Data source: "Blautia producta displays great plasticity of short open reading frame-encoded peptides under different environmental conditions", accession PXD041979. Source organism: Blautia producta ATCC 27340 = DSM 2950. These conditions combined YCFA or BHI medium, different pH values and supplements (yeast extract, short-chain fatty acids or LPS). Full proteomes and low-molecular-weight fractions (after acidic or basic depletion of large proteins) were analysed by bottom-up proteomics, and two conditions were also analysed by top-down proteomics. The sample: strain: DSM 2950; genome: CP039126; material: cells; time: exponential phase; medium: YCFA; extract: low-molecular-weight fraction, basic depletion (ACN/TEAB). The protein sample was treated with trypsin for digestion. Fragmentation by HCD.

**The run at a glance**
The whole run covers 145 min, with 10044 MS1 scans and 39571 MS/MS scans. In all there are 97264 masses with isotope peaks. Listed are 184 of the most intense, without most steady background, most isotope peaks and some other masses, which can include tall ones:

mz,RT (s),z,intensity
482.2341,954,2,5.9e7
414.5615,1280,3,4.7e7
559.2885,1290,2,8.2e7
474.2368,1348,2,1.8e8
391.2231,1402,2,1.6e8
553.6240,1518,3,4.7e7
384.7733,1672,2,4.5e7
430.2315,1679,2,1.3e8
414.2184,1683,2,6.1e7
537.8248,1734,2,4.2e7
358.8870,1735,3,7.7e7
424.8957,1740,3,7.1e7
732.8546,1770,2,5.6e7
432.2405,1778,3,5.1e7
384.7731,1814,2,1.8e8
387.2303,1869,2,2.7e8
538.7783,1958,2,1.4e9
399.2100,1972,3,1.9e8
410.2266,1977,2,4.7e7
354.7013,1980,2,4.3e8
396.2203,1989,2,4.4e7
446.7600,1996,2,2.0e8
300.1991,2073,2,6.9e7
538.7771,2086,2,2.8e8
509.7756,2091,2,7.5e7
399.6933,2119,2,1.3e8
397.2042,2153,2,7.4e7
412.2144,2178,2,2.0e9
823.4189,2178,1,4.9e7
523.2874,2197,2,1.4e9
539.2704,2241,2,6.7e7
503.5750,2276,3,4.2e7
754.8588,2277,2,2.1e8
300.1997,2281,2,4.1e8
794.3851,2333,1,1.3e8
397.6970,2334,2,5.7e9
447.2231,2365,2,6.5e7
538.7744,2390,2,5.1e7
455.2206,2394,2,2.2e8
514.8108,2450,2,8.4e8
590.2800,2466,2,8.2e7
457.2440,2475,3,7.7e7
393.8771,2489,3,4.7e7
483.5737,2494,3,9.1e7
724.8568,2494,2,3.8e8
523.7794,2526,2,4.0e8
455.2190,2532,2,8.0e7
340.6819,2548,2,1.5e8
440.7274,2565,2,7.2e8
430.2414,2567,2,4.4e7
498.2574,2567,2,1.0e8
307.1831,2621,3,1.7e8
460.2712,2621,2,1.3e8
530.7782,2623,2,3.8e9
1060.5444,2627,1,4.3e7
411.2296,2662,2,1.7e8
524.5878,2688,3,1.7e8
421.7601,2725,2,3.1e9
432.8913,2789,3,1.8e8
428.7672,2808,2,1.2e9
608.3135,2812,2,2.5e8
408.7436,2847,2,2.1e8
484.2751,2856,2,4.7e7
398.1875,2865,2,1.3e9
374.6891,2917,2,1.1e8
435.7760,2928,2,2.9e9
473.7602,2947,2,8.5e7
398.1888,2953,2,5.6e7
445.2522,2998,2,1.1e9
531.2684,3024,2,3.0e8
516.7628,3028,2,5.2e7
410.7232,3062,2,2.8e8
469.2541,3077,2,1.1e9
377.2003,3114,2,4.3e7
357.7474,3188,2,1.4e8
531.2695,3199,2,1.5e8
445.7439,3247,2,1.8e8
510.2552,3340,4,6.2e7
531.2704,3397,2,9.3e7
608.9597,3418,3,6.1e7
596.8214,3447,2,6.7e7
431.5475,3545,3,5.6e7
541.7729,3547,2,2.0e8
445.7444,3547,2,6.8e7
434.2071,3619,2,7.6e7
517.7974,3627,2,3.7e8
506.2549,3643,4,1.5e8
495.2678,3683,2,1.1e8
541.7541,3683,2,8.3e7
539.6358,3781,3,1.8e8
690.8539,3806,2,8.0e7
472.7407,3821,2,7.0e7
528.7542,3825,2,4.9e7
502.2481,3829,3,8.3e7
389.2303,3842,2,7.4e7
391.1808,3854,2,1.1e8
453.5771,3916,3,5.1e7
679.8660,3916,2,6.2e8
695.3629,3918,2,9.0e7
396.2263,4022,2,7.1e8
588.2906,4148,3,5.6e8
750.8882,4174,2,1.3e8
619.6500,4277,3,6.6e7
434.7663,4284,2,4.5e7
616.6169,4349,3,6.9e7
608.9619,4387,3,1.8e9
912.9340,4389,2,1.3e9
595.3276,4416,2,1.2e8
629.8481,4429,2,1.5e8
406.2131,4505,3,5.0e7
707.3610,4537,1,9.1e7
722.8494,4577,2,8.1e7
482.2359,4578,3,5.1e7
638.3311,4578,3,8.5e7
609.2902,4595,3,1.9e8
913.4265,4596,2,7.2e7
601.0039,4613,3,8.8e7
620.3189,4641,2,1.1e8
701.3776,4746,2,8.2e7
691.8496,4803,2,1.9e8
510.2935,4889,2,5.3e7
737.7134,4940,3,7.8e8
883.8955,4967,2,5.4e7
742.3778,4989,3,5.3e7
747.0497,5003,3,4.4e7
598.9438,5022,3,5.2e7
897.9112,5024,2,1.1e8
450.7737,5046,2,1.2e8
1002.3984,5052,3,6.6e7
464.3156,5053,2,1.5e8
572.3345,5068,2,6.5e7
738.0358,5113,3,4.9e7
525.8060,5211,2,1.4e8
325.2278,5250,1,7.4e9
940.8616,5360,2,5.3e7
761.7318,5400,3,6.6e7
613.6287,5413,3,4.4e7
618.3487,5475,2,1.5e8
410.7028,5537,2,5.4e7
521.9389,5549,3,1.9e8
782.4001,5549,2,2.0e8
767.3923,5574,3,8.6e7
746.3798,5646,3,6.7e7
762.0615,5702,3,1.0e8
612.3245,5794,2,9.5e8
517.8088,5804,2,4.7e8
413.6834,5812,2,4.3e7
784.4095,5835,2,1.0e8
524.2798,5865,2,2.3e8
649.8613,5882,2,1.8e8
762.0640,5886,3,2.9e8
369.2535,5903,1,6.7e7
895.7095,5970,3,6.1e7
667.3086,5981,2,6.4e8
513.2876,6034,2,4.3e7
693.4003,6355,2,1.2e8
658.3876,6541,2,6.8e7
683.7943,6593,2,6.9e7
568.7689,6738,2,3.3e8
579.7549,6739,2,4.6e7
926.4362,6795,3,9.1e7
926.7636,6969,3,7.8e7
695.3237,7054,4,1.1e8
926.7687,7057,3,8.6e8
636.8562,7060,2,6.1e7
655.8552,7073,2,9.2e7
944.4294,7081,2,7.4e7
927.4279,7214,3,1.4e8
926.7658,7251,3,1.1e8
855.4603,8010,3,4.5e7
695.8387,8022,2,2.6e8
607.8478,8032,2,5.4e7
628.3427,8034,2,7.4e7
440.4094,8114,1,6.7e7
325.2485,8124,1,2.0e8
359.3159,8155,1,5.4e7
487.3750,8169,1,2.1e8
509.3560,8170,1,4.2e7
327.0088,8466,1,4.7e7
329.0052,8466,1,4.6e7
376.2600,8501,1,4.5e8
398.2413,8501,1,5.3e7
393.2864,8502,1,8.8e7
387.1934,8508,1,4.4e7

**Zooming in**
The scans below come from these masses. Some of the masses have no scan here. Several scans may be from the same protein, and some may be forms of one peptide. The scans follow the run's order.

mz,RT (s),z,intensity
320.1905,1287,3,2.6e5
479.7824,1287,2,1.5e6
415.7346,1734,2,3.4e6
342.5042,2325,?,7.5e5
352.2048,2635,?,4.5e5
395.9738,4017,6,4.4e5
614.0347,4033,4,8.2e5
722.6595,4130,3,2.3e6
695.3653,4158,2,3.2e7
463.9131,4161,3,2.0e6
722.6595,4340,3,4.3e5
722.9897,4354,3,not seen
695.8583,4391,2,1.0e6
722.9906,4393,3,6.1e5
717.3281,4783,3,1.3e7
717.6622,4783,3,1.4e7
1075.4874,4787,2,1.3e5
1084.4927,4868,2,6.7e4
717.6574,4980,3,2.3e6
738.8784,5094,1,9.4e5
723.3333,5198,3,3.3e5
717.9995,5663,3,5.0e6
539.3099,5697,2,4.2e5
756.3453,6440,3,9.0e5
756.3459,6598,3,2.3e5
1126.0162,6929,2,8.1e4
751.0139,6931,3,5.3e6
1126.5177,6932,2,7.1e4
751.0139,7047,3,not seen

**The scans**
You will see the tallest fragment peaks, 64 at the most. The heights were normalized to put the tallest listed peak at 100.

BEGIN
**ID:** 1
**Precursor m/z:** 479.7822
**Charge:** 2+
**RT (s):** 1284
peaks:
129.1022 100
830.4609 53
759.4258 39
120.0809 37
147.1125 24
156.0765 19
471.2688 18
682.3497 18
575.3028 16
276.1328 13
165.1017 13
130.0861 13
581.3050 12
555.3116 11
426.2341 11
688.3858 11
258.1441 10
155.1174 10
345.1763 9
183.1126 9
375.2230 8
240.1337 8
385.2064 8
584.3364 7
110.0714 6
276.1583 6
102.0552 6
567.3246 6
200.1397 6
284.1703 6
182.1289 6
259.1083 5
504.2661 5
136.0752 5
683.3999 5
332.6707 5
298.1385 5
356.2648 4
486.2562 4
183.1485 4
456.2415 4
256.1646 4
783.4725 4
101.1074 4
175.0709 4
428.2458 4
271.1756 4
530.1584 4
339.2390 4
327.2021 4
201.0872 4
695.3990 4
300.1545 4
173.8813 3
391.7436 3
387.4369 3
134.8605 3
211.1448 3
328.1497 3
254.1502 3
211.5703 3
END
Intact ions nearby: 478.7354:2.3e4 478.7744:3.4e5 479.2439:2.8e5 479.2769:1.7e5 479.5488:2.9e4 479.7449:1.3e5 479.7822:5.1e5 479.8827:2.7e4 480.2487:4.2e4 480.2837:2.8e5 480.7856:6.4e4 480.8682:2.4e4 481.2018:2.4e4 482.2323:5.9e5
Assignments:
a1+	101.1074
imm. E	102.0552
y1-H2O+	129.1022
y1-NH3+	130.0861
y1+	147.1125
b2-H2O+	182.1289
b2-NH3+	183.1126
b2+	200.1397
internal AE	201.0872
b3-NH3+	254.1502
internal AAI	256.1646
y2-H2O+	258.1441
b3+	271.1756
y2+	276.1583
internal AEV	300.1545
internal AAIA	327.2021
y3+	375.2230
internal AIAE	385.2064
prec-NH3++	471.2688
y4-H2O+	486.2562
y4+	504.2661
y5+	575.3028
b6+	584.3364
y6+	688.3858
y7+	759.4258
y8+	830.4609
Proposed peptides:
#1 KAAIAEVEK	high, 99%
From: Preprotein translocase subunit YajC (yajC, A0ABX6JI56)

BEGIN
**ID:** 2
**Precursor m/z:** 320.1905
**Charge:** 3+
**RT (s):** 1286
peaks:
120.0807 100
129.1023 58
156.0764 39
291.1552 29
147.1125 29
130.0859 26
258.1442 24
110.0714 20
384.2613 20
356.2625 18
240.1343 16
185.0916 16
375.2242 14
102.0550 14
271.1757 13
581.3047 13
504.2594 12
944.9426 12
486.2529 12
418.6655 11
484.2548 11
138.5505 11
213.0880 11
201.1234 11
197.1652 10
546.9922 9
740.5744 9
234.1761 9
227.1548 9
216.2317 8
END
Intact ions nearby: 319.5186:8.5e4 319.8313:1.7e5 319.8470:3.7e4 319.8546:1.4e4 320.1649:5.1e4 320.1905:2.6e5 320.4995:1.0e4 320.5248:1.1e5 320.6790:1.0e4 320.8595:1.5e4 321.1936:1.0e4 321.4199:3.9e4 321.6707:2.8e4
The same neutral mass as scan 1, in a different charge state and at about the same time. Shared peaks include scan 1's b3+, y1+, y3+ and y4+.
Assignments:
imm. E	102.0550
y1-H2O+	129.1023
y1-NH3+	130.0859
y1+	147.1125
y2-H2O+	258.1442
b3+	271.1757
a4+	356.2625
y3+	375.2242
b4+	384.2613
y4-H2O+	486.2529
y4+	504.2594
Proposed peptides:
#1 KAAIAEVEK	high, 99%
From: Preprotein translocase subunit YajC (yajC, A0ABX6JI56)

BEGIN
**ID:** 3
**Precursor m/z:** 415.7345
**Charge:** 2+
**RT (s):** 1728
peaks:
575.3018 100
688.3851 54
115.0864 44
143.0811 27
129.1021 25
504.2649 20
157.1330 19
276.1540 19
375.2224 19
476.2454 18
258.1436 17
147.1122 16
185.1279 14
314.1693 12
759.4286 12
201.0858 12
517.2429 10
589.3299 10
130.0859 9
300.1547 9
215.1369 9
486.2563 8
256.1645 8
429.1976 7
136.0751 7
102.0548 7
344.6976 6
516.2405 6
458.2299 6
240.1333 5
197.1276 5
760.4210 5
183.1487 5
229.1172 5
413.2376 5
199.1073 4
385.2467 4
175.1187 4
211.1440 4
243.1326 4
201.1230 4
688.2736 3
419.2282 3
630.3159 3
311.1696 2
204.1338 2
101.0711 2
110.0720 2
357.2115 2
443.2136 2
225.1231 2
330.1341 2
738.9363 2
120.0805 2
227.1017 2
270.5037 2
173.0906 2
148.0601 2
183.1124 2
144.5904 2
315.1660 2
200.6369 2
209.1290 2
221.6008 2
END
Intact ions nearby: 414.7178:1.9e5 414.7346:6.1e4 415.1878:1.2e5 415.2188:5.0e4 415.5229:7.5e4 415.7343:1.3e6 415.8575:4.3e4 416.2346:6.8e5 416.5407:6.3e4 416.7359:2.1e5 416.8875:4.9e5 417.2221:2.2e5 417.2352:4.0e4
Compared with scan 2, the neutral mass is about 128.10 Da lighter. The peaks in common include that scan's y1+, y3+ and y4+. Shifted by that mass: scan 2's b3+ to 143.0811 (b2+ here), b4+ to 256.1645 (b3+ here).
Assignments:
imm. E	102.0548
a2+	115.0864
y1-H2O+	129.1021
y1-NH3+	130.0859
b2+	143.0811
y1+	147.1122
internal AI-CO	157.1330
internal AE-CO	173.0906
internal AI	185.1279
internal AE	201.0858
internal EV-CO	201.1230
internal EV	229.1172
b3+	256.1645
y2-H2O+	258.1436
y2+	276.1540
internal AEV	300.1547
internal IAE	314.1693
y6++	344.6976
y3-H2O+	357.2115
y3+	375.2224
internal IAEV	413.2376
internal AEVE	429.1976
y4-H2O+	486.2563
y4+	504.2649
y5+	575.3018
y6+	688.3851
y7+	759.4286
Proposed peptides:
#1 AAIAEVEK	high, 99%
From: Preprotein translocase subunit YajC (yajC, A0ABX6JI56)

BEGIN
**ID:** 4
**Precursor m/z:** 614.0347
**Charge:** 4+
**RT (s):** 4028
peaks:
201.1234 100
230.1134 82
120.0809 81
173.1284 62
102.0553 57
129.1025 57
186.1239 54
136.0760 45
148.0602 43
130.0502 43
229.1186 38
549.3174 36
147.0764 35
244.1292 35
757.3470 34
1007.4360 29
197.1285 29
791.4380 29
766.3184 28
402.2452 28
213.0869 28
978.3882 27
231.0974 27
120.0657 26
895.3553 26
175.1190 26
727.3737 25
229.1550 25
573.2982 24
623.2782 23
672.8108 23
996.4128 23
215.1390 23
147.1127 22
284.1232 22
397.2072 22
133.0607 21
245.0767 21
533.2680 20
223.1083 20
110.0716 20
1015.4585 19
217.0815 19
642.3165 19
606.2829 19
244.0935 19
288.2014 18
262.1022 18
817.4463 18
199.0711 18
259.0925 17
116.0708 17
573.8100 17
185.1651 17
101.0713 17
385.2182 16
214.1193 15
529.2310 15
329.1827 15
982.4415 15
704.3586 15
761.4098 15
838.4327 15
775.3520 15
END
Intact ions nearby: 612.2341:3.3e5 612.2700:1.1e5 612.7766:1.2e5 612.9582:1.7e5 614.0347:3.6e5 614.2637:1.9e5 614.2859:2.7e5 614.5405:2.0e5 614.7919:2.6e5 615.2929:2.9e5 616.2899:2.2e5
Assignments:
imm. Q	101.0713
imm. E	102.0553
imm. H	110.0716
imm. F	120.0809
y1-H2O+	129.1025
y1+	147.1127
y11++	623.2782
y12++	672.8108
y6+	727.3737
b6+	766.3184
b7+	895.3553
b8-H2O+	978.3882
b8+	996.4128
Proposed peptides:
#1 M(ox)RAEFDETLVTGNDMIDSQHK	fairly high, 90%
From: Hemerythrin family protein (GXM18_00010, A0ABX6J1R2)

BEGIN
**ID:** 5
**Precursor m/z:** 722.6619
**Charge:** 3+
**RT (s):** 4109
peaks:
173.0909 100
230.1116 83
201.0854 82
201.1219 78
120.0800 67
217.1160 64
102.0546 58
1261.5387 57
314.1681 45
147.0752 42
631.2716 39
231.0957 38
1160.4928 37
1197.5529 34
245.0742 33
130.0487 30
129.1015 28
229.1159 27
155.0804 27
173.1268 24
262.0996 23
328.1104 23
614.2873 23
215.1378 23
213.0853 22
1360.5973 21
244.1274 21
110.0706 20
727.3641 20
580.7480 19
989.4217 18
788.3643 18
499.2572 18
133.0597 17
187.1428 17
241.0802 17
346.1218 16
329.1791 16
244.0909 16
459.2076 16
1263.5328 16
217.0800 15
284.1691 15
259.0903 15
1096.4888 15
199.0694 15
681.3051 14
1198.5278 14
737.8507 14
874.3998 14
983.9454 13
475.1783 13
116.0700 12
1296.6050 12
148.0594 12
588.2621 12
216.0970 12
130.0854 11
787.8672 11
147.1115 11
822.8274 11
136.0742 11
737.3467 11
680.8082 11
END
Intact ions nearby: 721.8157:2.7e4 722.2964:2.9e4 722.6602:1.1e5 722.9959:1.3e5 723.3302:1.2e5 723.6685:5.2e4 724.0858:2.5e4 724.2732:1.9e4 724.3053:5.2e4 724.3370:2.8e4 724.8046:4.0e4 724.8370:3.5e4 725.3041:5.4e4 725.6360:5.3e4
Assignments:
imm. E	102.0546
imm. H	110.0706
imm. F	120.0800
y1-H2O+	129.1015
y1-NH3+	130.0854
y1+	147.1115
a2+	173.0909
b2+	201.0854
y2+	284.1691
internal DET-H2O	328.1104
internal DET	346.1218
internal DETL	459.2076
y4+	499.2572
y10++	580.7480
y5+	614.2873
y11++	631.2716
y12++	680.8082
y12++ isotope	681.3051
y6+	727.3641
y13++	737.3467
y13++ isotope	737.8507
y14++	787.8672
y14++ isotope	788.3643
y7+	874.3998
y8+	989.4217
y10-CH4SO+	1096.4888
y10+	1160.4928
y11+	1261.5387
y12-CH4SO+	1296.6050
y12+	1360.5973
Proposed peptides:
#1 AEFDETLVTGNDM(ox)IDSQHK	high, 99%
From: Hemerythrin family protein (GXM18_00010, A0ABX6J1R2)

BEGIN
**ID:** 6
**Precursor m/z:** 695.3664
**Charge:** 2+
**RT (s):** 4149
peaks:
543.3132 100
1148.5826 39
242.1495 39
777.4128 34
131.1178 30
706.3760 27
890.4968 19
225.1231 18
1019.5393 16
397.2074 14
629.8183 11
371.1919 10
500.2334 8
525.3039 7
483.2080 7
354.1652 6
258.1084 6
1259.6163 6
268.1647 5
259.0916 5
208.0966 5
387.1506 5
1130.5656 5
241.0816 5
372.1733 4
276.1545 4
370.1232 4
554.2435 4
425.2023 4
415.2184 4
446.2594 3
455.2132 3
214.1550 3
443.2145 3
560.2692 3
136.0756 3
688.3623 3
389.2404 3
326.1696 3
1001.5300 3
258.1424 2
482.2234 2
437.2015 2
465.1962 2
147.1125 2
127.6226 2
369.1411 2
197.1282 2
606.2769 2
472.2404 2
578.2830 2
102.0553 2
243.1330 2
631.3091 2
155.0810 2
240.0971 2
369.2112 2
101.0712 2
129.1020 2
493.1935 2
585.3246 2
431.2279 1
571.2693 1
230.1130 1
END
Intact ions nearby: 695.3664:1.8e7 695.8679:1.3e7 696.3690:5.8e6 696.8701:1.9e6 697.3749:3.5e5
Assignments:
imm. Q	101.0712
imm. E	102.0553
y1-H2O+	129.1020
imm. Y	136.0756
y1+	147.1125
internal PG	155.0810
a2+	214.1550
b2-NH3+	225.1231
internal QE-CO	230.1130
internal QE-H2O	240.0971
internal EE-H2O	241.0816
b2+	242.1495
internal EI	243.1330
internal QE	258.1084
y2-H2O+	258.1424
internal EE	259.0916
internal PGL	268.1647
y2+	276.1545
b3-NH3+	354.1652
internal QEE-H2O	369.1411
b3+	371.1919
internal EEI	372.1733
internal QEE	387.1506
y3+	389.2404
internal PGLE	397.2074
internal YPGL	431.2279
internal EEIA	443.2145
y4+	446.2594
a4+	472.2404
b4-H2O+	482.2234
b4-NH3+	483.2080
b4+	500.2334
y5-H2O+	525.3039
y5+	543.3132
y11-H2O++	629.8183
y6-H2O+	688.3623
y6+	706.3760
y7+	777.4128
y8+	890.4968
y9-H2O+	1001.5300
y9+	1019.5393
y10-H2O+	1130.5656
y10+	1148.5826
y11-NH3+	1259.6163
Proposed peptides:
#1 LQEEIAYPGLEK	high, 99%
From: Hemerythrin family protein (GXM18_00010, A0ABX6J1R2)

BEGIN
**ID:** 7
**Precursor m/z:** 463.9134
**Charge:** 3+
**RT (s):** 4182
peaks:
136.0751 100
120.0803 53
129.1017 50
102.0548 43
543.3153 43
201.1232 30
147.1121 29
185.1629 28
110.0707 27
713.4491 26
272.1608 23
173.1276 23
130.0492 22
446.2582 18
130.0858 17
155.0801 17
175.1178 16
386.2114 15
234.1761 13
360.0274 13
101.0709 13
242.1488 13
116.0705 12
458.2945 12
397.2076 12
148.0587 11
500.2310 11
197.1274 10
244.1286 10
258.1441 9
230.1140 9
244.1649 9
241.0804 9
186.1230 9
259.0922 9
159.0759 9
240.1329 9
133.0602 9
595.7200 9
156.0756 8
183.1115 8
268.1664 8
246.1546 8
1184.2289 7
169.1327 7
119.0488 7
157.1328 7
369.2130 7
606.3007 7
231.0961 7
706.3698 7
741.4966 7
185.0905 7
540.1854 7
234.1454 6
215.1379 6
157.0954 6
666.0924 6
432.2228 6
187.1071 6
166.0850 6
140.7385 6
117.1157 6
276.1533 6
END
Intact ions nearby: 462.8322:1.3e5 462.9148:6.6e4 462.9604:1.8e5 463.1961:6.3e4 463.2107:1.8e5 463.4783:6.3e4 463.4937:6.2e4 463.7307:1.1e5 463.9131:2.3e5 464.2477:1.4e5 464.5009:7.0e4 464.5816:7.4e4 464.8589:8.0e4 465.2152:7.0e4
The same neutral mass as scan 6, at another charge. Recurring here: that scan's b2+, b4+, y1+, y2+, y4+, y5+ and y6+.
Assignments:
imm. Q	101.0709
imm. E	102.0548
y1-H2O+	129.1017
y1-NH3+	130.0858
imm. Y	136.0751
y1+	147.1121
b2+	242.1488
y2-H2O+	258.1441
internal PGL	268.1664
y5++	272.1608
y2+	276.1533
internal PGLE	397.2076
y4+	446.2582
b4+	500.2310
y5+	543.3153
y6+	706.3698
Proposed peptides:
#1 LQEEIAYPGLEK	high, 99%
From: Hemerythrin family protein (GXM18_00010, A0ABX6J1R2)

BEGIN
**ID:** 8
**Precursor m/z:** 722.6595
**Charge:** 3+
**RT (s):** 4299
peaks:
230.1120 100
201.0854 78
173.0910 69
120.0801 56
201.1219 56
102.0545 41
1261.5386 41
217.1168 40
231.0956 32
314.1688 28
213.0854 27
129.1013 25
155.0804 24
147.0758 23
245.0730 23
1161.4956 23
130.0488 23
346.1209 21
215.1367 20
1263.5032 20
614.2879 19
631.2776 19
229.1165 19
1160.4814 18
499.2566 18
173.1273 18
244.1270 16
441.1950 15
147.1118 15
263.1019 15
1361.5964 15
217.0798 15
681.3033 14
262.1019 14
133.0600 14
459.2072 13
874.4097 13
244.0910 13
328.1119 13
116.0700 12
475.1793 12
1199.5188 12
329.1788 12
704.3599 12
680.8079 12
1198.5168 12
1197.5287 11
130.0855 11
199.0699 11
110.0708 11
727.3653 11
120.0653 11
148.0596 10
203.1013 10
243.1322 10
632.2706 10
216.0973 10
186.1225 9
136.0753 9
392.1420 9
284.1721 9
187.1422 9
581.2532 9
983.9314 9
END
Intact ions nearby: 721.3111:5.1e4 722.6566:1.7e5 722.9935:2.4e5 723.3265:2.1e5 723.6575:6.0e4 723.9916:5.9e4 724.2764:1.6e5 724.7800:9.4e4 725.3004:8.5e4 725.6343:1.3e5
The same precursor as scan 5, but 3 min later. Recurring here: that scan's y4+, y5+, y6+, y7+, y10+, y11+, y11++ and y12++.
Assignments:
imm. E	102.0545
imm. H	110.0708
imm. F	120.0801
y1-H2O+	129.1013
y1-NH3+	130.0855
y1+	147.1118
a2+	173.0910
b2+	201.0854
y2+	284.1721
internal DET-H2O	328.1119
internal DET	346.1209
internal EFD	392.1420
internal DETL	459.2072
y4+	499.2566
y5+	614.2879
y11++	631.2776
y12++	680.8079
y12++ isotope	681.3033
y6+	727.3653
y7+	874.4097
y10+	1160.4814
y11+	1261.5386
Proposed peptides:
#1 AEFDETLVTGNDM(ox)IDSQHK	high, 99%
From: Hemerythrin family protein (GXM18_00010, A0ABX6J1R2)

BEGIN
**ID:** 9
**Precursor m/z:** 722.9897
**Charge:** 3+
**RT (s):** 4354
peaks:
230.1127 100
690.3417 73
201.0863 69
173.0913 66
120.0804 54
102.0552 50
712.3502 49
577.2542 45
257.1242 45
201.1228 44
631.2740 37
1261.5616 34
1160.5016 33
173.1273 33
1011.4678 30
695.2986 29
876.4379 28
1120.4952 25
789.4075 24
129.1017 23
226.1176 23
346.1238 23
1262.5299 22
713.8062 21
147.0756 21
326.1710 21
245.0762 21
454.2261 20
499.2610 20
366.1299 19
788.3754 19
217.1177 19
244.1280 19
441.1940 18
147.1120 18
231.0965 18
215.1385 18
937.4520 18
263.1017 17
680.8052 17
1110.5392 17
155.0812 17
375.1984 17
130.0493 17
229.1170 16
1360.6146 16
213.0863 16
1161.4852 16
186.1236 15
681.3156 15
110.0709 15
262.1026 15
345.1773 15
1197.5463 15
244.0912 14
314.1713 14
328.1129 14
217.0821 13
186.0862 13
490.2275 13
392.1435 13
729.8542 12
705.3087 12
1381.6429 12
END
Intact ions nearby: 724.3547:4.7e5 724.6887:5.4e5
Assignments:
imm. E	102.0552
imm. H	110.0709
imm. F	120.0804
y1-H2O+	129.1017
y1+	147.1120
a2+	173.0913
b2+	201.0863
internal DET-H2O	328.1129
internal DET	346.1238
internal EFD	392.1435
y4+	499.2610
y11++	631.2740
y12++	680.8052
y10+	1160.5016
y11-CH4SO+	1197.5463
y11+	1261.5616
y12+	1360.6146
Proposed peptides:
#1 AEFDETLVTGNDM(ox)IDSQHK via the M+1 peak	low, 45%
From: Hemerythrin family protein (GXM18_00010, A0ABX6J1R2), if the peptide is right

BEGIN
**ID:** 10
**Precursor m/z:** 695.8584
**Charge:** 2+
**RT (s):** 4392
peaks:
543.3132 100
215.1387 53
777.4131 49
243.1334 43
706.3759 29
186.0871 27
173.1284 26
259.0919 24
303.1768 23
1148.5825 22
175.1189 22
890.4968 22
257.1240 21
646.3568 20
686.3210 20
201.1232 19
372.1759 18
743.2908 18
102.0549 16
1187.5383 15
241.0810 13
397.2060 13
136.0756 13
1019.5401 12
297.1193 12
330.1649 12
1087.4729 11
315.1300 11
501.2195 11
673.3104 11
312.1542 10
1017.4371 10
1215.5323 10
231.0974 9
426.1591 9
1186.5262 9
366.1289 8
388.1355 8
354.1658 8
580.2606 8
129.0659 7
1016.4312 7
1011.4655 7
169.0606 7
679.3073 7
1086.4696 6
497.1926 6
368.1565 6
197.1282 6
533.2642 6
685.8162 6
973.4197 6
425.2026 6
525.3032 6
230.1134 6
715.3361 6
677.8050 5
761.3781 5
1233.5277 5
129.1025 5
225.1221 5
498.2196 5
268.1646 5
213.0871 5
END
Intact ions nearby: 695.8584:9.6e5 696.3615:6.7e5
Against scan 7, the neutral mass is about 0.98 Da heavier. The peaks in common include scan 7's y5+ and y6+. Moved by the same mass: that scan's b2+ to 243.1334, b4+ to 501.2195.
Assignments:
imm. E	102.0549
y1-H2O+	129.1025
imm. Y	136.0756
a2+	215.1387
b2-H2O+	225.1221
internal Q(deam)E-CO	231.0974
internal Q(deam)E-H2O	241.0810
b2+	243.1334
internal Q(deam)E	259.0919
internal PGL	268.1646
b3-H2O+	354.1658
b3+	372.1759
internal Q(deam)EE	388.1355
internal PGLE	397.2060
b4+	501.2195
y5-H2O+	525.3032
y5+	543.3132
y6+	706.3759
y7+	777.4131
y8+	890.4968
y9+	1019.5401
y10+	1148.5825
Proposed peptides:
#1 LQ(deam)EEIAYPGLEK	high, 98%
From: Hemerythrin family protein (GXM18_00010, A0ABX6J1R2)

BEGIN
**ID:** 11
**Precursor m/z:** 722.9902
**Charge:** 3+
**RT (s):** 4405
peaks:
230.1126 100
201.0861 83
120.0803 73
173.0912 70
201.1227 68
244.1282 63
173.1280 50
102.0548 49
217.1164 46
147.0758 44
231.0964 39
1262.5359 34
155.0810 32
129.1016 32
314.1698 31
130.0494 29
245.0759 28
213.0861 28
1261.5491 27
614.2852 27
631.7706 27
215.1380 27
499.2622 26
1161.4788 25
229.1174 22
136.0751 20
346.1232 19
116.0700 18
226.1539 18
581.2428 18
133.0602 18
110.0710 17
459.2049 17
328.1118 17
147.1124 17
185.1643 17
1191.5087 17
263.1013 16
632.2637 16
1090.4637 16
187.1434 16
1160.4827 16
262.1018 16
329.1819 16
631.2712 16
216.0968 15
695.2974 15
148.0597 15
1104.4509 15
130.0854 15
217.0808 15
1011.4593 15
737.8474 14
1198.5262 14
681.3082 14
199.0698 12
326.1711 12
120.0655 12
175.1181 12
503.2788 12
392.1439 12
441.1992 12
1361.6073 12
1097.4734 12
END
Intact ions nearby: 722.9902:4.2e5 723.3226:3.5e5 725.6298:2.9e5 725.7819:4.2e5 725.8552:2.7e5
Against scan 5, the neutral mass is about 0.98 Da heavier. Recurring here: that scan's b2+, y1+, y4+ and y5+. Moved by the same mass, divided by the ion's charge: that scan's y10+ to 1161.4788, y10++ to 581.2428, y11+ to 1262.5359, y11++ to 631.7706, y12+ to 1361.6073.
Assignments:
imm. E	102.0548
imm. H	110.0710
imm. F	120.0803
y1-H2O+	129.1016
y1-NH3+	130.0854
y1+	147.1124
a2+	173.0912
b2+	201.0861
internal DET-H2O	328.1118
internal DET	346.1232
internal EFD	392.1439
internal DETL	459.2049
y4+	499.2622
y10++	581.2428
y5+	614.2852
y11++	631.7706
y12++	681.3082
y13++	737.8474
y9+	1104.4509
y10+	1161.4788
y11-CH4SO+	1198.5262
y11+	1262.5359
y12+	1361.6073
Proposed peptides:
#1 AEFDETLVTGN(deam)DM(ox)IDSQHK	fairly high, 95%
From: Hemerythrin family protein (GXM18_00010, A0ABX6J1R2)

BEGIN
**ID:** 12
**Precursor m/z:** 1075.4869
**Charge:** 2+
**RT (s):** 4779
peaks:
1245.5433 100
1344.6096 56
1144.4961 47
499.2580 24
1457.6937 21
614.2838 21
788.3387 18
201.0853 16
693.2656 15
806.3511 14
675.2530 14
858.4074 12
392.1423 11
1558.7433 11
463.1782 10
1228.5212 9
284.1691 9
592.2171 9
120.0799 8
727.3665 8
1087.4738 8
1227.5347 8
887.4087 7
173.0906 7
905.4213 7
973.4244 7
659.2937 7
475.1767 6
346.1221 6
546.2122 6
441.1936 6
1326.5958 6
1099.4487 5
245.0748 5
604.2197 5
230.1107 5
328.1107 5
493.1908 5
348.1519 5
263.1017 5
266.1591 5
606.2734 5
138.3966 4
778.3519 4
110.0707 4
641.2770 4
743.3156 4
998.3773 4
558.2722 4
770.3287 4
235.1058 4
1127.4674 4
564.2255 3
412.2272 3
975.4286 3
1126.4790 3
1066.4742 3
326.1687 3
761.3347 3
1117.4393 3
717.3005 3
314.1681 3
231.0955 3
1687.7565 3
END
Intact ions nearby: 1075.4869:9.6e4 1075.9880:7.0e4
Relative to scan 8, the neutral mass is about 16.00 Da lighter. Shared peaks include scan 8's b2+, y2+, y4+, y5+ and y6+. Moved by the same mass: scan 8's y7+ to 858.4074, y10+ to 1144.4961, y11+ to 1245.5433.
Assignments:
imm. H	110.0707
imm. F	120.0799
a2+	173.0906
b2+	201.0853
internal ET	231.0955
internal FD-CO	235.1058
internal DE	245.0748
internal FD	263.1017
y2-H2O+	266.1591
y2+	284.1691
internal DET-H2O	328.1107
internal DET	346.1221
b3+	348.1519
internal EFD	392.1423
y3+	412.2272
b4+	463.1782
internal FDET	493.1908
y4+	499.2580
a5+	564.2255
b5+	592.2171
y5+	614.2838
b6-H2O+	675.2530
b6+	693.2656
y6+	727.3665
a7+	778.3519
b7-H2O+	788.3387
b7+	806.3511
y7+	858.4074
b8-H2O+	887.4087
b8+	905.4213
y8+	973.4244
prec-H2O++	1066.4742
y9+	1087.4738
y10-H2O+	1126.4790
y10-NH3+	1127.4674
y10+	1144.4961
y11-H2O+	1227.5347
y11-NH3+	1228.5212
y11+	1245.5433
y12-H2O+	1326.5958
y12+	1344.6096
y13+	1457.6937
y14+	1558.7433
Proposed peptides:
#1 AEFDETLVTGNDMIDSQHK	high, 99%
From: Hemerythrin family protein (GXM18_00010, A0ABX6J1R2)

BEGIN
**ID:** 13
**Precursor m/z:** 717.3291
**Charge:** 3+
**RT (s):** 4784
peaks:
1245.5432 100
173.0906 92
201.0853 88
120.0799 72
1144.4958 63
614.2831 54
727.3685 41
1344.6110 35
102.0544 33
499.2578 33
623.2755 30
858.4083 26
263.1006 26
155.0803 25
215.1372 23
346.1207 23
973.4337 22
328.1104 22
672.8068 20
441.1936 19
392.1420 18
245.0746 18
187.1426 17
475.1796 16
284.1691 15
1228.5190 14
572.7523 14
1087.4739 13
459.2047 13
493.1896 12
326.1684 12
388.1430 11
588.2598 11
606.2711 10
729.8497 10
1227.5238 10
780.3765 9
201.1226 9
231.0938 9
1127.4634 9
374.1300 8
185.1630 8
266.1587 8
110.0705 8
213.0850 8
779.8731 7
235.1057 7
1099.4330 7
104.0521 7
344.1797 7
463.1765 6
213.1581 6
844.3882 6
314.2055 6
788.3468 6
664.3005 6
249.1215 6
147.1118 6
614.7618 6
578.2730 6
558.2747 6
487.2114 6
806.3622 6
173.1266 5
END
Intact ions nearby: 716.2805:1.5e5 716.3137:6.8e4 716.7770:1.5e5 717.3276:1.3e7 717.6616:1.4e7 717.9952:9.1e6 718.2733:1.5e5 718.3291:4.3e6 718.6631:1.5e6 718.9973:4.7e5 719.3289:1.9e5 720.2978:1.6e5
The same neutral mass as scan 12, in a different charge state and at about the same time. Recurring here: that scan's y5+, y6+, y7+, y8+, y9+, y10+, y11+ and y12+.
Assignments:
imm. E	102.0544
imm. M	104.0521
imm. H	110.0705
imm. F	120.0799
y1+	147.1118
a2+	173.0906
internal VT-CO	173.1266
internal LV-CO	185.1630
internal TL-CO	187.1426
b2+	201.0853
internal VT	201.1226
internal ET-H2O	213.0850
internal LV	213.1581
internal TL	215.1372
internal ET	231.0938
internal FD-CO	235.1057
internal DE	245.0746
internal FD	263.1006
y2-H2O+	266.1587
y2+	284.1691
internal TLV	314.2055
internal ETL-H2O	326.1684
internal DET-H2O	328.1104
internal ETL	344.1797
internal DET	346.1207
internal EFD-H2O	374.1300
internal TGND	388.1430
internal EFD	392.1420
internal DETL	459.2047
b4+	463.1765
internal DMID	475.1796
internal FDET	493.1896
y4+	499.2578
y10++	572.7523
y5+	614.2831
y11-NH3++	614.7618
y11++	623.2755
y12-NH3++	664.3005
y12++	672.8068
y6+	727.3685
y14++	779.8731
y14++ isotope	780.3765
b7-H2O+	788.3468
y15++	844.3882
y7+	858.4083
y8+	973.4337
y9+	1087.4739
y10-NH3+	1127.4634
y10+	1144.4958
y11-H2O+	1227.5238
y11-NH3+	1228.5190
y11+	1245.5432
y12+	1344.6110
Proposed peptides:
#1 AEFDETLVTGNDMIDSQHK	high, 99%
From: Hemerythrin family protein (GXM18_00010, A0ABX6J1R2)

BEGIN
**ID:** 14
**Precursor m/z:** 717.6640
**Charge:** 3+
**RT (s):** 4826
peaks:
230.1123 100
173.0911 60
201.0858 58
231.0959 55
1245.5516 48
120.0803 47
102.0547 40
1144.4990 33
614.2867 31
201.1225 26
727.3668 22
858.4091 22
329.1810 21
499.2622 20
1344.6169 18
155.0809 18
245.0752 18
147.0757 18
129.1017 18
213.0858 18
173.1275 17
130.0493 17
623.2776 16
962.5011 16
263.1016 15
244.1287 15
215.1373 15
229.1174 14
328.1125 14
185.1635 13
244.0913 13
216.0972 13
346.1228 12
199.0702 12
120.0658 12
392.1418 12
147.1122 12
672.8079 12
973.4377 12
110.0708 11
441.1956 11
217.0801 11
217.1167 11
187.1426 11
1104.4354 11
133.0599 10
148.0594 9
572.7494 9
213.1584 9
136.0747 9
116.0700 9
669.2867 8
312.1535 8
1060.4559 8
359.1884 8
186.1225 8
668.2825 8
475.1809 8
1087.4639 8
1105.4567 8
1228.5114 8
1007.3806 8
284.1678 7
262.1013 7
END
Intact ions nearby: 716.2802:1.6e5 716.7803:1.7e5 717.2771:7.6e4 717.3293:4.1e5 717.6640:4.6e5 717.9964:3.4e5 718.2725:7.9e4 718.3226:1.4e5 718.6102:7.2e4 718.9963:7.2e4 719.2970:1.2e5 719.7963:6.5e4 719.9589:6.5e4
Assignments:
imm. E	102.0547
imm. H	110.0708
imm. F	120.0803
y1-H2O+	129.1017
y1+	147.1122
a2+	173.0911
b2+	201.0858
y2+	284.1678
internal DET-H2O	328.1125
internal DET	346.1228
internal EFD	392.1418
internal DMID	475.1809
y4+	499.2622
y10++	572.7494
y5+	614.2867
y11++	623.2776
y12++	672.8079
y6+	727.3668
y7+	858.4091
y8+	973.4377
y9+	1087.4639
y10+	1144.4990
y11-NH3+	1228.5114
y11+	1245.5516
y12+	1344.6169
Proposed peptides:
#1 AEFDETLVTGNDMIDSQHK via the M+1 peak	high, 99%
From: Hemerythrin family protein (GXM18_00010, A0ABX6J1R2)

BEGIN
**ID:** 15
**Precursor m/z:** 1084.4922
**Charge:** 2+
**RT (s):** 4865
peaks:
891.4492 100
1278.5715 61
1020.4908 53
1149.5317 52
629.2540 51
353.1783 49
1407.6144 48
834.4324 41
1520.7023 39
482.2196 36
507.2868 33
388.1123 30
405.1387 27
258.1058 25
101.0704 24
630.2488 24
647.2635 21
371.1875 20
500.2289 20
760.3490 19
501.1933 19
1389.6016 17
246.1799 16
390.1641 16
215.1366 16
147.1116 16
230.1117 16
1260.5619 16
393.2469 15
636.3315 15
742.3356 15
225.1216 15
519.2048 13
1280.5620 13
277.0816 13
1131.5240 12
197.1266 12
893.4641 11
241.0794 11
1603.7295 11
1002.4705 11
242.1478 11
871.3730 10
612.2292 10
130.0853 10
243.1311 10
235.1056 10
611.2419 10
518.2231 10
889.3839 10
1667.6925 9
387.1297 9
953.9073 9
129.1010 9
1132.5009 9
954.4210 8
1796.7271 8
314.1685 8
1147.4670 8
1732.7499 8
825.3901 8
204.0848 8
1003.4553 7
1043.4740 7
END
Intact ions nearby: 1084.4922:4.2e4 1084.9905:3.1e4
Assignments:
imm. Q	101.0704
y1-H2O+	129.1010
y1-NH3+	130.0853
y1+	147.1116
a2+	215.1366
b2-H2O+	225.1216
internal QE-CO	230.1117
internal LQ	242.1478
b2+	243.1311
y2+	246.1799
internal QE	258.1058
internal EM(ox)	277.0816
b3-H2O+	353.1783
b3+	371.1875
internal QEM(ox)-H2O	387.1297
internal EM(ox)L	390.1641
y3+	393.2469
internal QEM(ox)	405.1387
b4-H2O+	482.2196
b4+	500.2289
y4+	507.2868
internal LQEM(ox)	518.2231
internal EM(ox)LE	519.2048
b5-H2O+	629.2540
y5+	636.3315
b5+	647.2635
b6-H2O+	742.3356
b6+	760.3490
b7-CH4SO+	825.3901
y7+	834.4324
b7-H2O+	871.3730
b7+	889.3839
y8+	891.4492
y16-H2O++	953.9073
y9-H2O+	1002.4705
y9-NH3+	1003.4553
y9+	1020.4908
y10-H2O+	1131.5240
y10-NH3+	1132.5009
b9+	1147.4670
y10+	1149.5317
y11-H2O+	1260.5619
y11+	1278.5715
y12-H2O+	1389.6016
y12+	1407.6144
y13+	1520.7023
y14-CH4SO+	1603.7295
Proposed peptides:
#1 ELQEM(ox)LEEEEGPTENFVK via the M+1 peak	high, 99%
From: Hemerythrin family protein (GXM18_00010, A0ABX6J1R2)

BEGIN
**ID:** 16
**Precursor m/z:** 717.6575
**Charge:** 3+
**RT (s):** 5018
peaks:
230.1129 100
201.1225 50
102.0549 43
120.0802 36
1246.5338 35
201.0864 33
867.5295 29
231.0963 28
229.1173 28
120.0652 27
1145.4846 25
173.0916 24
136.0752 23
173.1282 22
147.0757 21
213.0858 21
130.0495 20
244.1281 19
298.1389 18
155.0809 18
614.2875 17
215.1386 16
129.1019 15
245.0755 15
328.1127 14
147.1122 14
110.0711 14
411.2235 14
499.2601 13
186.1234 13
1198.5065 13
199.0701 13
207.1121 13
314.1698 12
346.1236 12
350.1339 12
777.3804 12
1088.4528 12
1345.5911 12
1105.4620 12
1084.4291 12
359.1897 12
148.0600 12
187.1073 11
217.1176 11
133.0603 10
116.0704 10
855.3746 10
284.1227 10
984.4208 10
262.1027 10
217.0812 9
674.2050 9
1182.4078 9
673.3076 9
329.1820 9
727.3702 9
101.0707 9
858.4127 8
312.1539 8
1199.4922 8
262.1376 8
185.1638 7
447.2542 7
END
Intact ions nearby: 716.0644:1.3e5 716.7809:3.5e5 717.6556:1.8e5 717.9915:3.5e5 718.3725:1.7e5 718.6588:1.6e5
Compared with scan 13, the neutral mass is about 0.99 Da heavier. The peaks in common include scan 13's b2+, y1+, y4+, y5+, y6+ and y7+. Moved by the same mass, divided by the ion's charge: that scan's y10+ to 1145.4846, y11+ to 1246.5338, y12+ to 1345.5911, y12++ to 673.3076.
Assignments:
imm. Q	101.0707
imm. E	102.0549
imm. H	110.0711
imm. F	120.0802
y1-H2O+	129.1019
y1+	147.1122
a2+	173.0916
b2+	201.0864
internal DET-H2O	328.1127
internal DET	346.1236
y4+	499.2601
y5+	614.2875
y12++	673.3076
y6+	727.3702
y7+	858.4127
y10+	1145.4846
y11+	1246.5338
y12+	1345.5911
Proposed peptides:
#1 AEFDETLVTGN(deam)DMIDSQHK	fairly high, 95%
From: Hemerythrin family protein (GXM18_00010, A0ABX6J1R2)

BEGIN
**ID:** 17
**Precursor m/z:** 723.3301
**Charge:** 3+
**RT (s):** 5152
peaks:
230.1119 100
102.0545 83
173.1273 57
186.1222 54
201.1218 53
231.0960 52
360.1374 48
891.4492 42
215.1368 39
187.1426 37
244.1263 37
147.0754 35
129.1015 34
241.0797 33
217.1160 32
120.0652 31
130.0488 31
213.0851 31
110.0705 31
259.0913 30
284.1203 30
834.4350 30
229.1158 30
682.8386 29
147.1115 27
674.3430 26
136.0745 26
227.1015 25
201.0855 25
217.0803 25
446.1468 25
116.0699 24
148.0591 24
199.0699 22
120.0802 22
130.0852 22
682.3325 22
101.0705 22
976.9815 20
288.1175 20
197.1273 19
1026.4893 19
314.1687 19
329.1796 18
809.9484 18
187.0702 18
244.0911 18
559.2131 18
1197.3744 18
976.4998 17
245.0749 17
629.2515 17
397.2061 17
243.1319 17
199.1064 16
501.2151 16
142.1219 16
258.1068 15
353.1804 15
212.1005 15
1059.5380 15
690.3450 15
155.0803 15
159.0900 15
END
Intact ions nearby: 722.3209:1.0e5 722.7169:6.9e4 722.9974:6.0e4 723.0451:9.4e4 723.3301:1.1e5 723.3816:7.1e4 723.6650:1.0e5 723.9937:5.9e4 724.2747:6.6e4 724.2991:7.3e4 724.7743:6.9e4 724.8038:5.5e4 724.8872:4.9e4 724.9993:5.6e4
Assignments:
imm. Q	101.0705
a1+	102.0545
imm. F	120.0802
y1-H2O+	129.1015
y1-NH3+	130.0852
y1+	147.1115
y3++	197.1273
a2+	215.1368
b2+	243.1319
b3-H2O+	353.1804
b5-H2O+	629.2515
y7+	834.4350
y8+	891.4492
Proposed peptides:
#1 ELQEM(ox)LEEEEGPTENFVK via the M+1 peak	fairly high, 85%
From: Hemerythrin family protein (GXM18_00010, A0ABX6J1R2)

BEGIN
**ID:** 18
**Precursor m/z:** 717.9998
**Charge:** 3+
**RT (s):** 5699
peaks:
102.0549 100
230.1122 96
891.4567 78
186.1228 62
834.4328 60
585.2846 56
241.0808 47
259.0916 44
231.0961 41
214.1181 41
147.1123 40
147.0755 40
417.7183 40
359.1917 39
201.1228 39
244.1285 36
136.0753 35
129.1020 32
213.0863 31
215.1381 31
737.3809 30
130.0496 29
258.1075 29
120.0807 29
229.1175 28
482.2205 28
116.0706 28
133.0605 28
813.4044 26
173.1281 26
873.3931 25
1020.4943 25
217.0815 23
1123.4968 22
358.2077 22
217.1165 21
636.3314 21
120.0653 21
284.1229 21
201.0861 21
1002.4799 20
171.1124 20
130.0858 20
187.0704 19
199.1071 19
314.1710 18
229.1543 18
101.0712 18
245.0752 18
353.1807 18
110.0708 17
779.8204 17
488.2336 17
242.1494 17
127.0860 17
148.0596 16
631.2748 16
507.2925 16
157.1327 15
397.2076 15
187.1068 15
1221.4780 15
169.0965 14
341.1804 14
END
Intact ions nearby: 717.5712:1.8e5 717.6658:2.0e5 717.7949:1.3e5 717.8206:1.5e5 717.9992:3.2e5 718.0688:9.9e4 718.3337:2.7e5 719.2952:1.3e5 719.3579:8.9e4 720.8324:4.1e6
Assignments:
imm. Q	101.0712
a1+	102.0549
imm. F	120.0807
y1-H2O+	129.1020
y1-NH3+	130.0858
y1+	147.1123
a2+	215.1381
y2-NH3+	229.1543
internal EGP	284.1229
b3-H2O+	353.1807
y7++	417.7183
b4-H2O+	482.2205
y4+	507.2925
b5+	631.2748
y5+	636.3314
y6+	737.3809
y7+	834.4328
b7+	873.3931
y8+	891.4567
y9-H2O+	1002.4799
y9+	1020.4943
Proposed peptides:
#1 ELQEMLEEEEGPTENFVK via the M+1 peak	high, 98%
From: Hemerythrin family protein (GXM18_00010, A0ABX6J1R2)

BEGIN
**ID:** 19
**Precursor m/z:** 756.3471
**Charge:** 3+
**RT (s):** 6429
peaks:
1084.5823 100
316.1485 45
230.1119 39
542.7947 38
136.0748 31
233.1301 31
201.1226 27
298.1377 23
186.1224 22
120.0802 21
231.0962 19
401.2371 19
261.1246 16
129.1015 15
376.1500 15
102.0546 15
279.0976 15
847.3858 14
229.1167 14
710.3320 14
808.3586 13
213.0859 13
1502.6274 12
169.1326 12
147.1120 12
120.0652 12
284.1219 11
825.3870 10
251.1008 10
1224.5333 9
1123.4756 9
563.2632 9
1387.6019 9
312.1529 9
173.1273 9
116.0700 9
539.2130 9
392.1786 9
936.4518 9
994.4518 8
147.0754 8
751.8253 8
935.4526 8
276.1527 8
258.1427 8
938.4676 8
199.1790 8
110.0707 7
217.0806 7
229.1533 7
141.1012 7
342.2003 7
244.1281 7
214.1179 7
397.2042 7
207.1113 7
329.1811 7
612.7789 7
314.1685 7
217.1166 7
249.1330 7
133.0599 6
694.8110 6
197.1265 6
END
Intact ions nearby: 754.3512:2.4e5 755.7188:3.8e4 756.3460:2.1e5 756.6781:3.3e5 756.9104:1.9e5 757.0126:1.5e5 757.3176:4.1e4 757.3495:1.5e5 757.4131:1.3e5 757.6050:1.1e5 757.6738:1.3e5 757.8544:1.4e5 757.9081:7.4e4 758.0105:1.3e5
Assignments:
imm. E	102.0546
imm. H	110.0707
imm. F	120.0802
y1-H2O+	129.1015
imm. Y	136.0748
y1+	147.1120
b2-CH4SO+	197.1265
a2+	233.1301
y2-H2O+	258.1427
b2+	261.1246
y2+	276.1527
b3-CH4SO+	312.1529
internal LLD	342.2003
b3+	376.1500
internal LDY	392.1786
b4+	539.2130
y5+	563.2632
y10++	612.7789
y6+	710.3320
y12++	751.8253
y13++	808.3586
y7+	847.3858
y8+	994.4518
y10+	1224.5333
y11+	1387.6019
y12+	1502.6274
Proposed peptides:
#1 M(ox)LDYLLDYTEFHFSAEEK	high, 99%
From: Hemerythrin family protein (GXM18_00010, A0ABX6J1R2)

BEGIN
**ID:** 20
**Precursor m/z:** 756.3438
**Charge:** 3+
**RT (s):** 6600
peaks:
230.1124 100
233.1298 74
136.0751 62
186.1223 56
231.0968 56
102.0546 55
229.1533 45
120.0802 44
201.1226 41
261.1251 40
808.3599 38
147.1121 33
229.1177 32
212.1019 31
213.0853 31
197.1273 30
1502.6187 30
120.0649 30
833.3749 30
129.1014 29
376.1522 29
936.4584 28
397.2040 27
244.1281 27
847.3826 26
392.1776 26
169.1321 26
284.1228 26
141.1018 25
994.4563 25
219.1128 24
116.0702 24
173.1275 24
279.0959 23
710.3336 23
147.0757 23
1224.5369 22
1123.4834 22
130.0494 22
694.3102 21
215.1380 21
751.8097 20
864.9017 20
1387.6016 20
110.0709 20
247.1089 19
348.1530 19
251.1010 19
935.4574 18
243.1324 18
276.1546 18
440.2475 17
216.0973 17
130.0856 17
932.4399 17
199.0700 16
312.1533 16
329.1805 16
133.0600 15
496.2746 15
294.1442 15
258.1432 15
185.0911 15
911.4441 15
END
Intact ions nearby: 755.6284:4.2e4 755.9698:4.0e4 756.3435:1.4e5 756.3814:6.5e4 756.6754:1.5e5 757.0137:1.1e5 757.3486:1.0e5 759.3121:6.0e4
Same precursor as scan 19, but 3 min later. The peaks in common include scan 19's y6+, y7+, y8+, y10+, y11+, y12+, y12++ and y13++.
Assignments:
imm. E	102.0546
imm. H	110.0709
imm. F	120.0802
y1-H2O+	129.1014
y1-NH3+	130.0856
imm. Y	136.0751
y1+	147.1121
b2-CH4SO+	197.1273
y4-NH3++	230.1124
a2+	233.1298
y2-H2O+	258.1432
b2+	261.1251
y2+	276.1546
b3-CH4SO+	312.1533
a3+	348.1530
b3+	376.1522
internal LDY	392.1776
y11++	694.3102
y6+	710.3336
y12++	751.8097
y13++	808.3599
y7+	847.3826
y14++	864.9017
y8+	994.4563
y9+	1123.4834
y10+	1224.5369
y11+	1387.6016
y12+	1502.6187
Proposed peptides:
#1 M(ox)LDYLLDYTEFHFSAEEK	high, 99%
From: Hemerythrin family protein (GXM18_00010, A0ABX6J1R2)

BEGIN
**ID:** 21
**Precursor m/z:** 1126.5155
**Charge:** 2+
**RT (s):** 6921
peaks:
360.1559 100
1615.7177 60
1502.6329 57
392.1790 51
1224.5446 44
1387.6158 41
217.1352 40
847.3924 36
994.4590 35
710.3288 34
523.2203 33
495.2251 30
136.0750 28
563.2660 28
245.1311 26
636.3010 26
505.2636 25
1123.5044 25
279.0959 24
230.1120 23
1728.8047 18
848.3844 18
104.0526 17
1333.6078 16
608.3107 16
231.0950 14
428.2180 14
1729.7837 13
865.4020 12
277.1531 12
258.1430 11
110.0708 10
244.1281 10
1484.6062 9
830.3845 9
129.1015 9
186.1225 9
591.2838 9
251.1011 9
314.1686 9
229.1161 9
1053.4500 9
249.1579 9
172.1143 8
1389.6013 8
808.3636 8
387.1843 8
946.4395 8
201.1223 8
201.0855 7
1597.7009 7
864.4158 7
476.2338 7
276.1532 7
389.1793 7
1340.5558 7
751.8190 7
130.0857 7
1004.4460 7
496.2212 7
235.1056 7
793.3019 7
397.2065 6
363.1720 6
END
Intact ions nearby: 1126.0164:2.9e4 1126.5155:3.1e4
Assignments:
imm. M	104.0526
imm. H	110.0708
y1-H2O+	129.1015
y1-NH3+	130.0857
imm. Y	136.0750
internal AE	201.0855
internal LD-CO	201.1223
a2+	217.1352
internal LD	229.1161
internal TE	231.0950
internal FS	235.1056
b2+	245.1311
internal YL-CO	249.1579
internal DY-CO	251.1011
y2-H2O+	258.1430
y2+	276.1532
internal YL	277.1531
internal DY	279.0959
b3+	360.1559
y3-H2O+	387.1843
internal LDY	392.1790
y4+	476.2338
a4+	495.2251
internal LDYL	505.2636
b4+	523.2203
y5+	563.2660
a5+	608.3107
b5+	636.3010
y6+	710.3288
y12++	751.8190
y13++	808.3636
y7+	847.3924
b7+	864.4158
y15++	946.4395
y8+	994.4590
y9+	1123.5044
y10+	1224.5446
y11+	1387.6158
y12-H2O+	1484.6062
y12+	1502.6329
y13-H2O+	1597.7009
y13+	1615.7177
y14+	1728.8047
Proposed peptides:
#1 MLDYLLDYTEFHFSAEEK via the M+1 peak	high, 99%
From: Hemerythrin family protein (GXM18_00010, A0ABX6J1R2)

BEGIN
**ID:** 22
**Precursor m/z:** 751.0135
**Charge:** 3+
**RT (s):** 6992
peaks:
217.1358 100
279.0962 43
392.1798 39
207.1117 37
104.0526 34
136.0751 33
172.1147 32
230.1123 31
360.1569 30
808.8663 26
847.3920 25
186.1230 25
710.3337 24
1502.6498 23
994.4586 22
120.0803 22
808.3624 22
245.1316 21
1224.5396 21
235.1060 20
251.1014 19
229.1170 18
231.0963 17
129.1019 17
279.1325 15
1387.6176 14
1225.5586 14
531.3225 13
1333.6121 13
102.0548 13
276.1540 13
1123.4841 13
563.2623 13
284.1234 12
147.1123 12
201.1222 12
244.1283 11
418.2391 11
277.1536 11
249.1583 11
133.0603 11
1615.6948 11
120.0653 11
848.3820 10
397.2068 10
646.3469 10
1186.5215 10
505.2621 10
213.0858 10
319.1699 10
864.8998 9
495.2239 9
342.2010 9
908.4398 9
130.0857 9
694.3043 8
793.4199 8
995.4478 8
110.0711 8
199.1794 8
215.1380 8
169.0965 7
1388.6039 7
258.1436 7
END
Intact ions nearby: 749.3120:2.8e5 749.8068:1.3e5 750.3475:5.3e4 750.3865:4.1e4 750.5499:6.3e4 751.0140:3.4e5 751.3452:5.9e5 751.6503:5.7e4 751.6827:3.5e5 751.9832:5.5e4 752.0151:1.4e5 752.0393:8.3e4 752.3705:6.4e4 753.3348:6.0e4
Against scan 20, this peptide measures about 15.99 Da lighter. Recurring here: scan 20's y8+, y9+, y10+, y11+, y11++, y12+, y13++ and y14++. Moved by the same mass: that scan's b2+ to 245.1316, b3+ to 360.1569.
Assignments:
imm. E	102.0548
imm. M	104.0526
imm. H	110.0711
imm. F	120.0803
y1-H2O+	129.1019
y1-NH3+	130.0857
imm. Y	136.0751
y1+	147.1123
internal LD-CO	201.1222
internal FS-CO	207.1117
internal TE-H2O	213.0858
a2+	217.1358
internal LD	229.1170
y4-NH3++	230.1123
internal TE	231.0963
internal FS	235.1060
b2+	245.1316
internal YL-CO	249.1583
internal DY-CO	251.1014
y2-H2O+	258.1436
y2+	276.1540
internal YL	277.1536
internal DY	279.0962
internal LLD	342.2010
b3+	360.1569
internal LDY	392.1798
internal LDYL	505.2621
y5+	563.2623
y11++	694.3043
y6+	710.3337
y13++	808.3624
y13++ isotope	808.8663
y7+	847.3920
y14++	864.8998
y8+	994.4586
y16-NH3++	995.4478
y9+	1123.4841
y10+	1224.5396
y11+	1387.6176
y12+	1502.6498
y13+	1615.6948
Proposed peptides:
#1 MLDYLLDYTEFHFSAEEK	high, 99%
From: Hemerythrin family protein (GXM18_00010, A0ABX6J1R2)

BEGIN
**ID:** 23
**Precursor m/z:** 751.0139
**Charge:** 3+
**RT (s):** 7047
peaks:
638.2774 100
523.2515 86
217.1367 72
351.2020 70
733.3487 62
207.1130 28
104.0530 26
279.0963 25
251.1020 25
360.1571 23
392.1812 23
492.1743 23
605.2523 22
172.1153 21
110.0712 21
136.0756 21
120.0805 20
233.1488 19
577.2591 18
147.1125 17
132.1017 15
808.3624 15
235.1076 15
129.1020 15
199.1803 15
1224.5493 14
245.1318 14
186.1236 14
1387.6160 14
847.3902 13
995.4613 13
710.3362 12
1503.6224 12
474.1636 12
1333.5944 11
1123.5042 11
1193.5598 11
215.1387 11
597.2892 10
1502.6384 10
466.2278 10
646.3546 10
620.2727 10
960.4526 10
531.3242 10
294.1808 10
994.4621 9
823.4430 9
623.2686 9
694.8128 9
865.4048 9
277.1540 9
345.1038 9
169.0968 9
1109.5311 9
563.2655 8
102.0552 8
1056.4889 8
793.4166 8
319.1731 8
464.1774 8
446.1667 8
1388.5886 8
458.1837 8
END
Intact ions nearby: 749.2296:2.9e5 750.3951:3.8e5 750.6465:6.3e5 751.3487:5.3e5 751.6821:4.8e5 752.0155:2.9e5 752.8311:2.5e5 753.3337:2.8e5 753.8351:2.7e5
The same precursor as scan 22. Shared peaks include that scan's y6+, y7+, y8+, y9+, y10+, y11+, y12+ and y13++.
Assignments:
imm. E	102.0552
imm. M	104.0530
imm. H	110.0712
imm. F	120.0805
y1-H2O+	129.1020
imm. Y	136.0756
y1+	147.1125
a2+	217.1367
b2+	245.1318
b3+	360.1571
internal LDY	392.1812
y5+	563.2655
y6+	710.3362
y13++	808.3624
y7+	847.3902
y8+	994.4621
y9+	1123.5042
y10+	1224.5493
y11+	1387.6160
y12+	1502.6384
Proposed peptides:
#1 MLDYLLDYTEFHFSAEEK	high, 99%
From: Hemerythrin family protein (GXM18_00010, A0ABX6J1R2)

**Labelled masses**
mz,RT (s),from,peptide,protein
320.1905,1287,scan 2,KAAIAEVEK,yajC
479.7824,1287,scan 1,KAAIAEVEK,yajC
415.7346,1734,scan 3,AAIAEVEK,yajC
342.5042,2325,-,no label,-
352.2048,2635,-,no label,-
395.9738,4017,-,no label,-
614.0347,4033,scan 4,M(ox)RAEFDETLVTGNDMIDSQHK,Hemerythrin family protein (A0ABX6J1R2)
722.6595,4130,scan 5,AEFDETLVTGNDM(ox)IDSQHK,Hemerythrin family protein (A0ABX6J1R2)
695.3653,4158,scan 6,LQEEIAYPGLEK,Hemerythrin family protein (A0ABX6J1R2)
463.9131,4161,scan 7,LQEEIAYPGLEK,Hemerythrin family protein (A0ABX6J1R2)
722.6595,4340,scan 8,AEFDETLVTGNDM(ox)IDSQHK,Hemerythrin family protein (A0ABX6J1R2)
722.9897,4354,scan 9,AEFDETLVTGNDM(ox)IDSQHK via the M+1 peak (only a guess),"Hemerythrin family protein (A0ABX6J1R2), if the peptide is right"
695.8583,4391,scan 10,LQ(deam)EEIAYPGLEK,Hemerythrin family protein (A0ABX6J1R2)
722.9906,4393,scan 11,AEFDETLVTGN(deam)DM(ox)IDSQHK,Hemerythrin family protein (A0ABX6J1R2)
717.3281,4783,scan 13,AEFDETLVTGNDMIDSQHK,Hemerythrin family protein (A0ABX6J1R2)
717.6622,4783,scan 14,AEFDETLVTGNDMIDSQHK via the M+1 peak,Hemerythrin family protein (A0ABX6J1R2)
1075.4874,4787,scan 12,AEFDETLVTGNDMIDSQHK,Hemerythrin family protein (A0ABX6J1R2)
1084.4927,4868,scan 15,ELQEM(ox)LEEEEGPTENFVK via the M+1 peak,Hemerythrin family protein (A0ABX6J1R2)
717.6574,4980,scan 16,AEFDETLVTGN(deam)DMIDSQHK,Hemerythrin family protein (A0ABX6J1R2)
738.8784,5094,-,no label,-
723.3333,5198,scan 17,ELQEM(ox)LEEEEGPTENFVK via the M+1 peak,Hemerythrin family protein (A0ABX6J1R2)
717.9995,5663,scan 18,ELQEMLEEEEGPTENFVK via the M+1 peak,Hemerythrin family protein (A0ABX6J1R2)
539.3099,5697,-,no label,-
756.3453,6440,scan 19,M(ox)LDYLLDYTEFHFSAEEK,Hemerythrin family protein (A0ABX6J1R2)
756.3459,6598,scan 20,M(ox)LDYLLDYTEFHFSAEEK,Hemerythrin family protein (A0ABX6J1R2)
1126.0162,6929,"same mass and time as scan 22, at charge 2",MLDYLLDYTEFHFSAEEK,Hemerythrin family protein (A0ABX6J1R2)
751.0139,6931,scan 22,MLDYLLDYTEFHFSAEEK,Hemerythrin family protein (A0ABX6J1R2)
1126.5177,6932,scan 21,MLDYLLDYTEFHFSAEEK via the M+1 peak,Hemerythrin family protein (A0ABX6J1R2)
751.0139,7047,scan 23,MLDYLLDYTEFHFSAEEK,Hemerythrin family protein (A0ABX6J1R2)

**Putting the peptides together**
- Scans 1, 2 and 3: 2 peptides of Preprotein translocase subunit YajC (yajC, A0ABX6JI56). These scans cover residues 90-98 of its 107 residues.
- Scans 4, 5, 6, 7, 8, 10, 11, 12, 13, 14, 15, 16, 17, 18, 19, 20, 21, 22 and 23: 5 peptides of Hemerythrin family protein (GXM18_00010, A0ABX6J1R2). These scans cover residues 1-21, 46-75 and 89-106 of its 140 residues. Scan 9 may belong here too.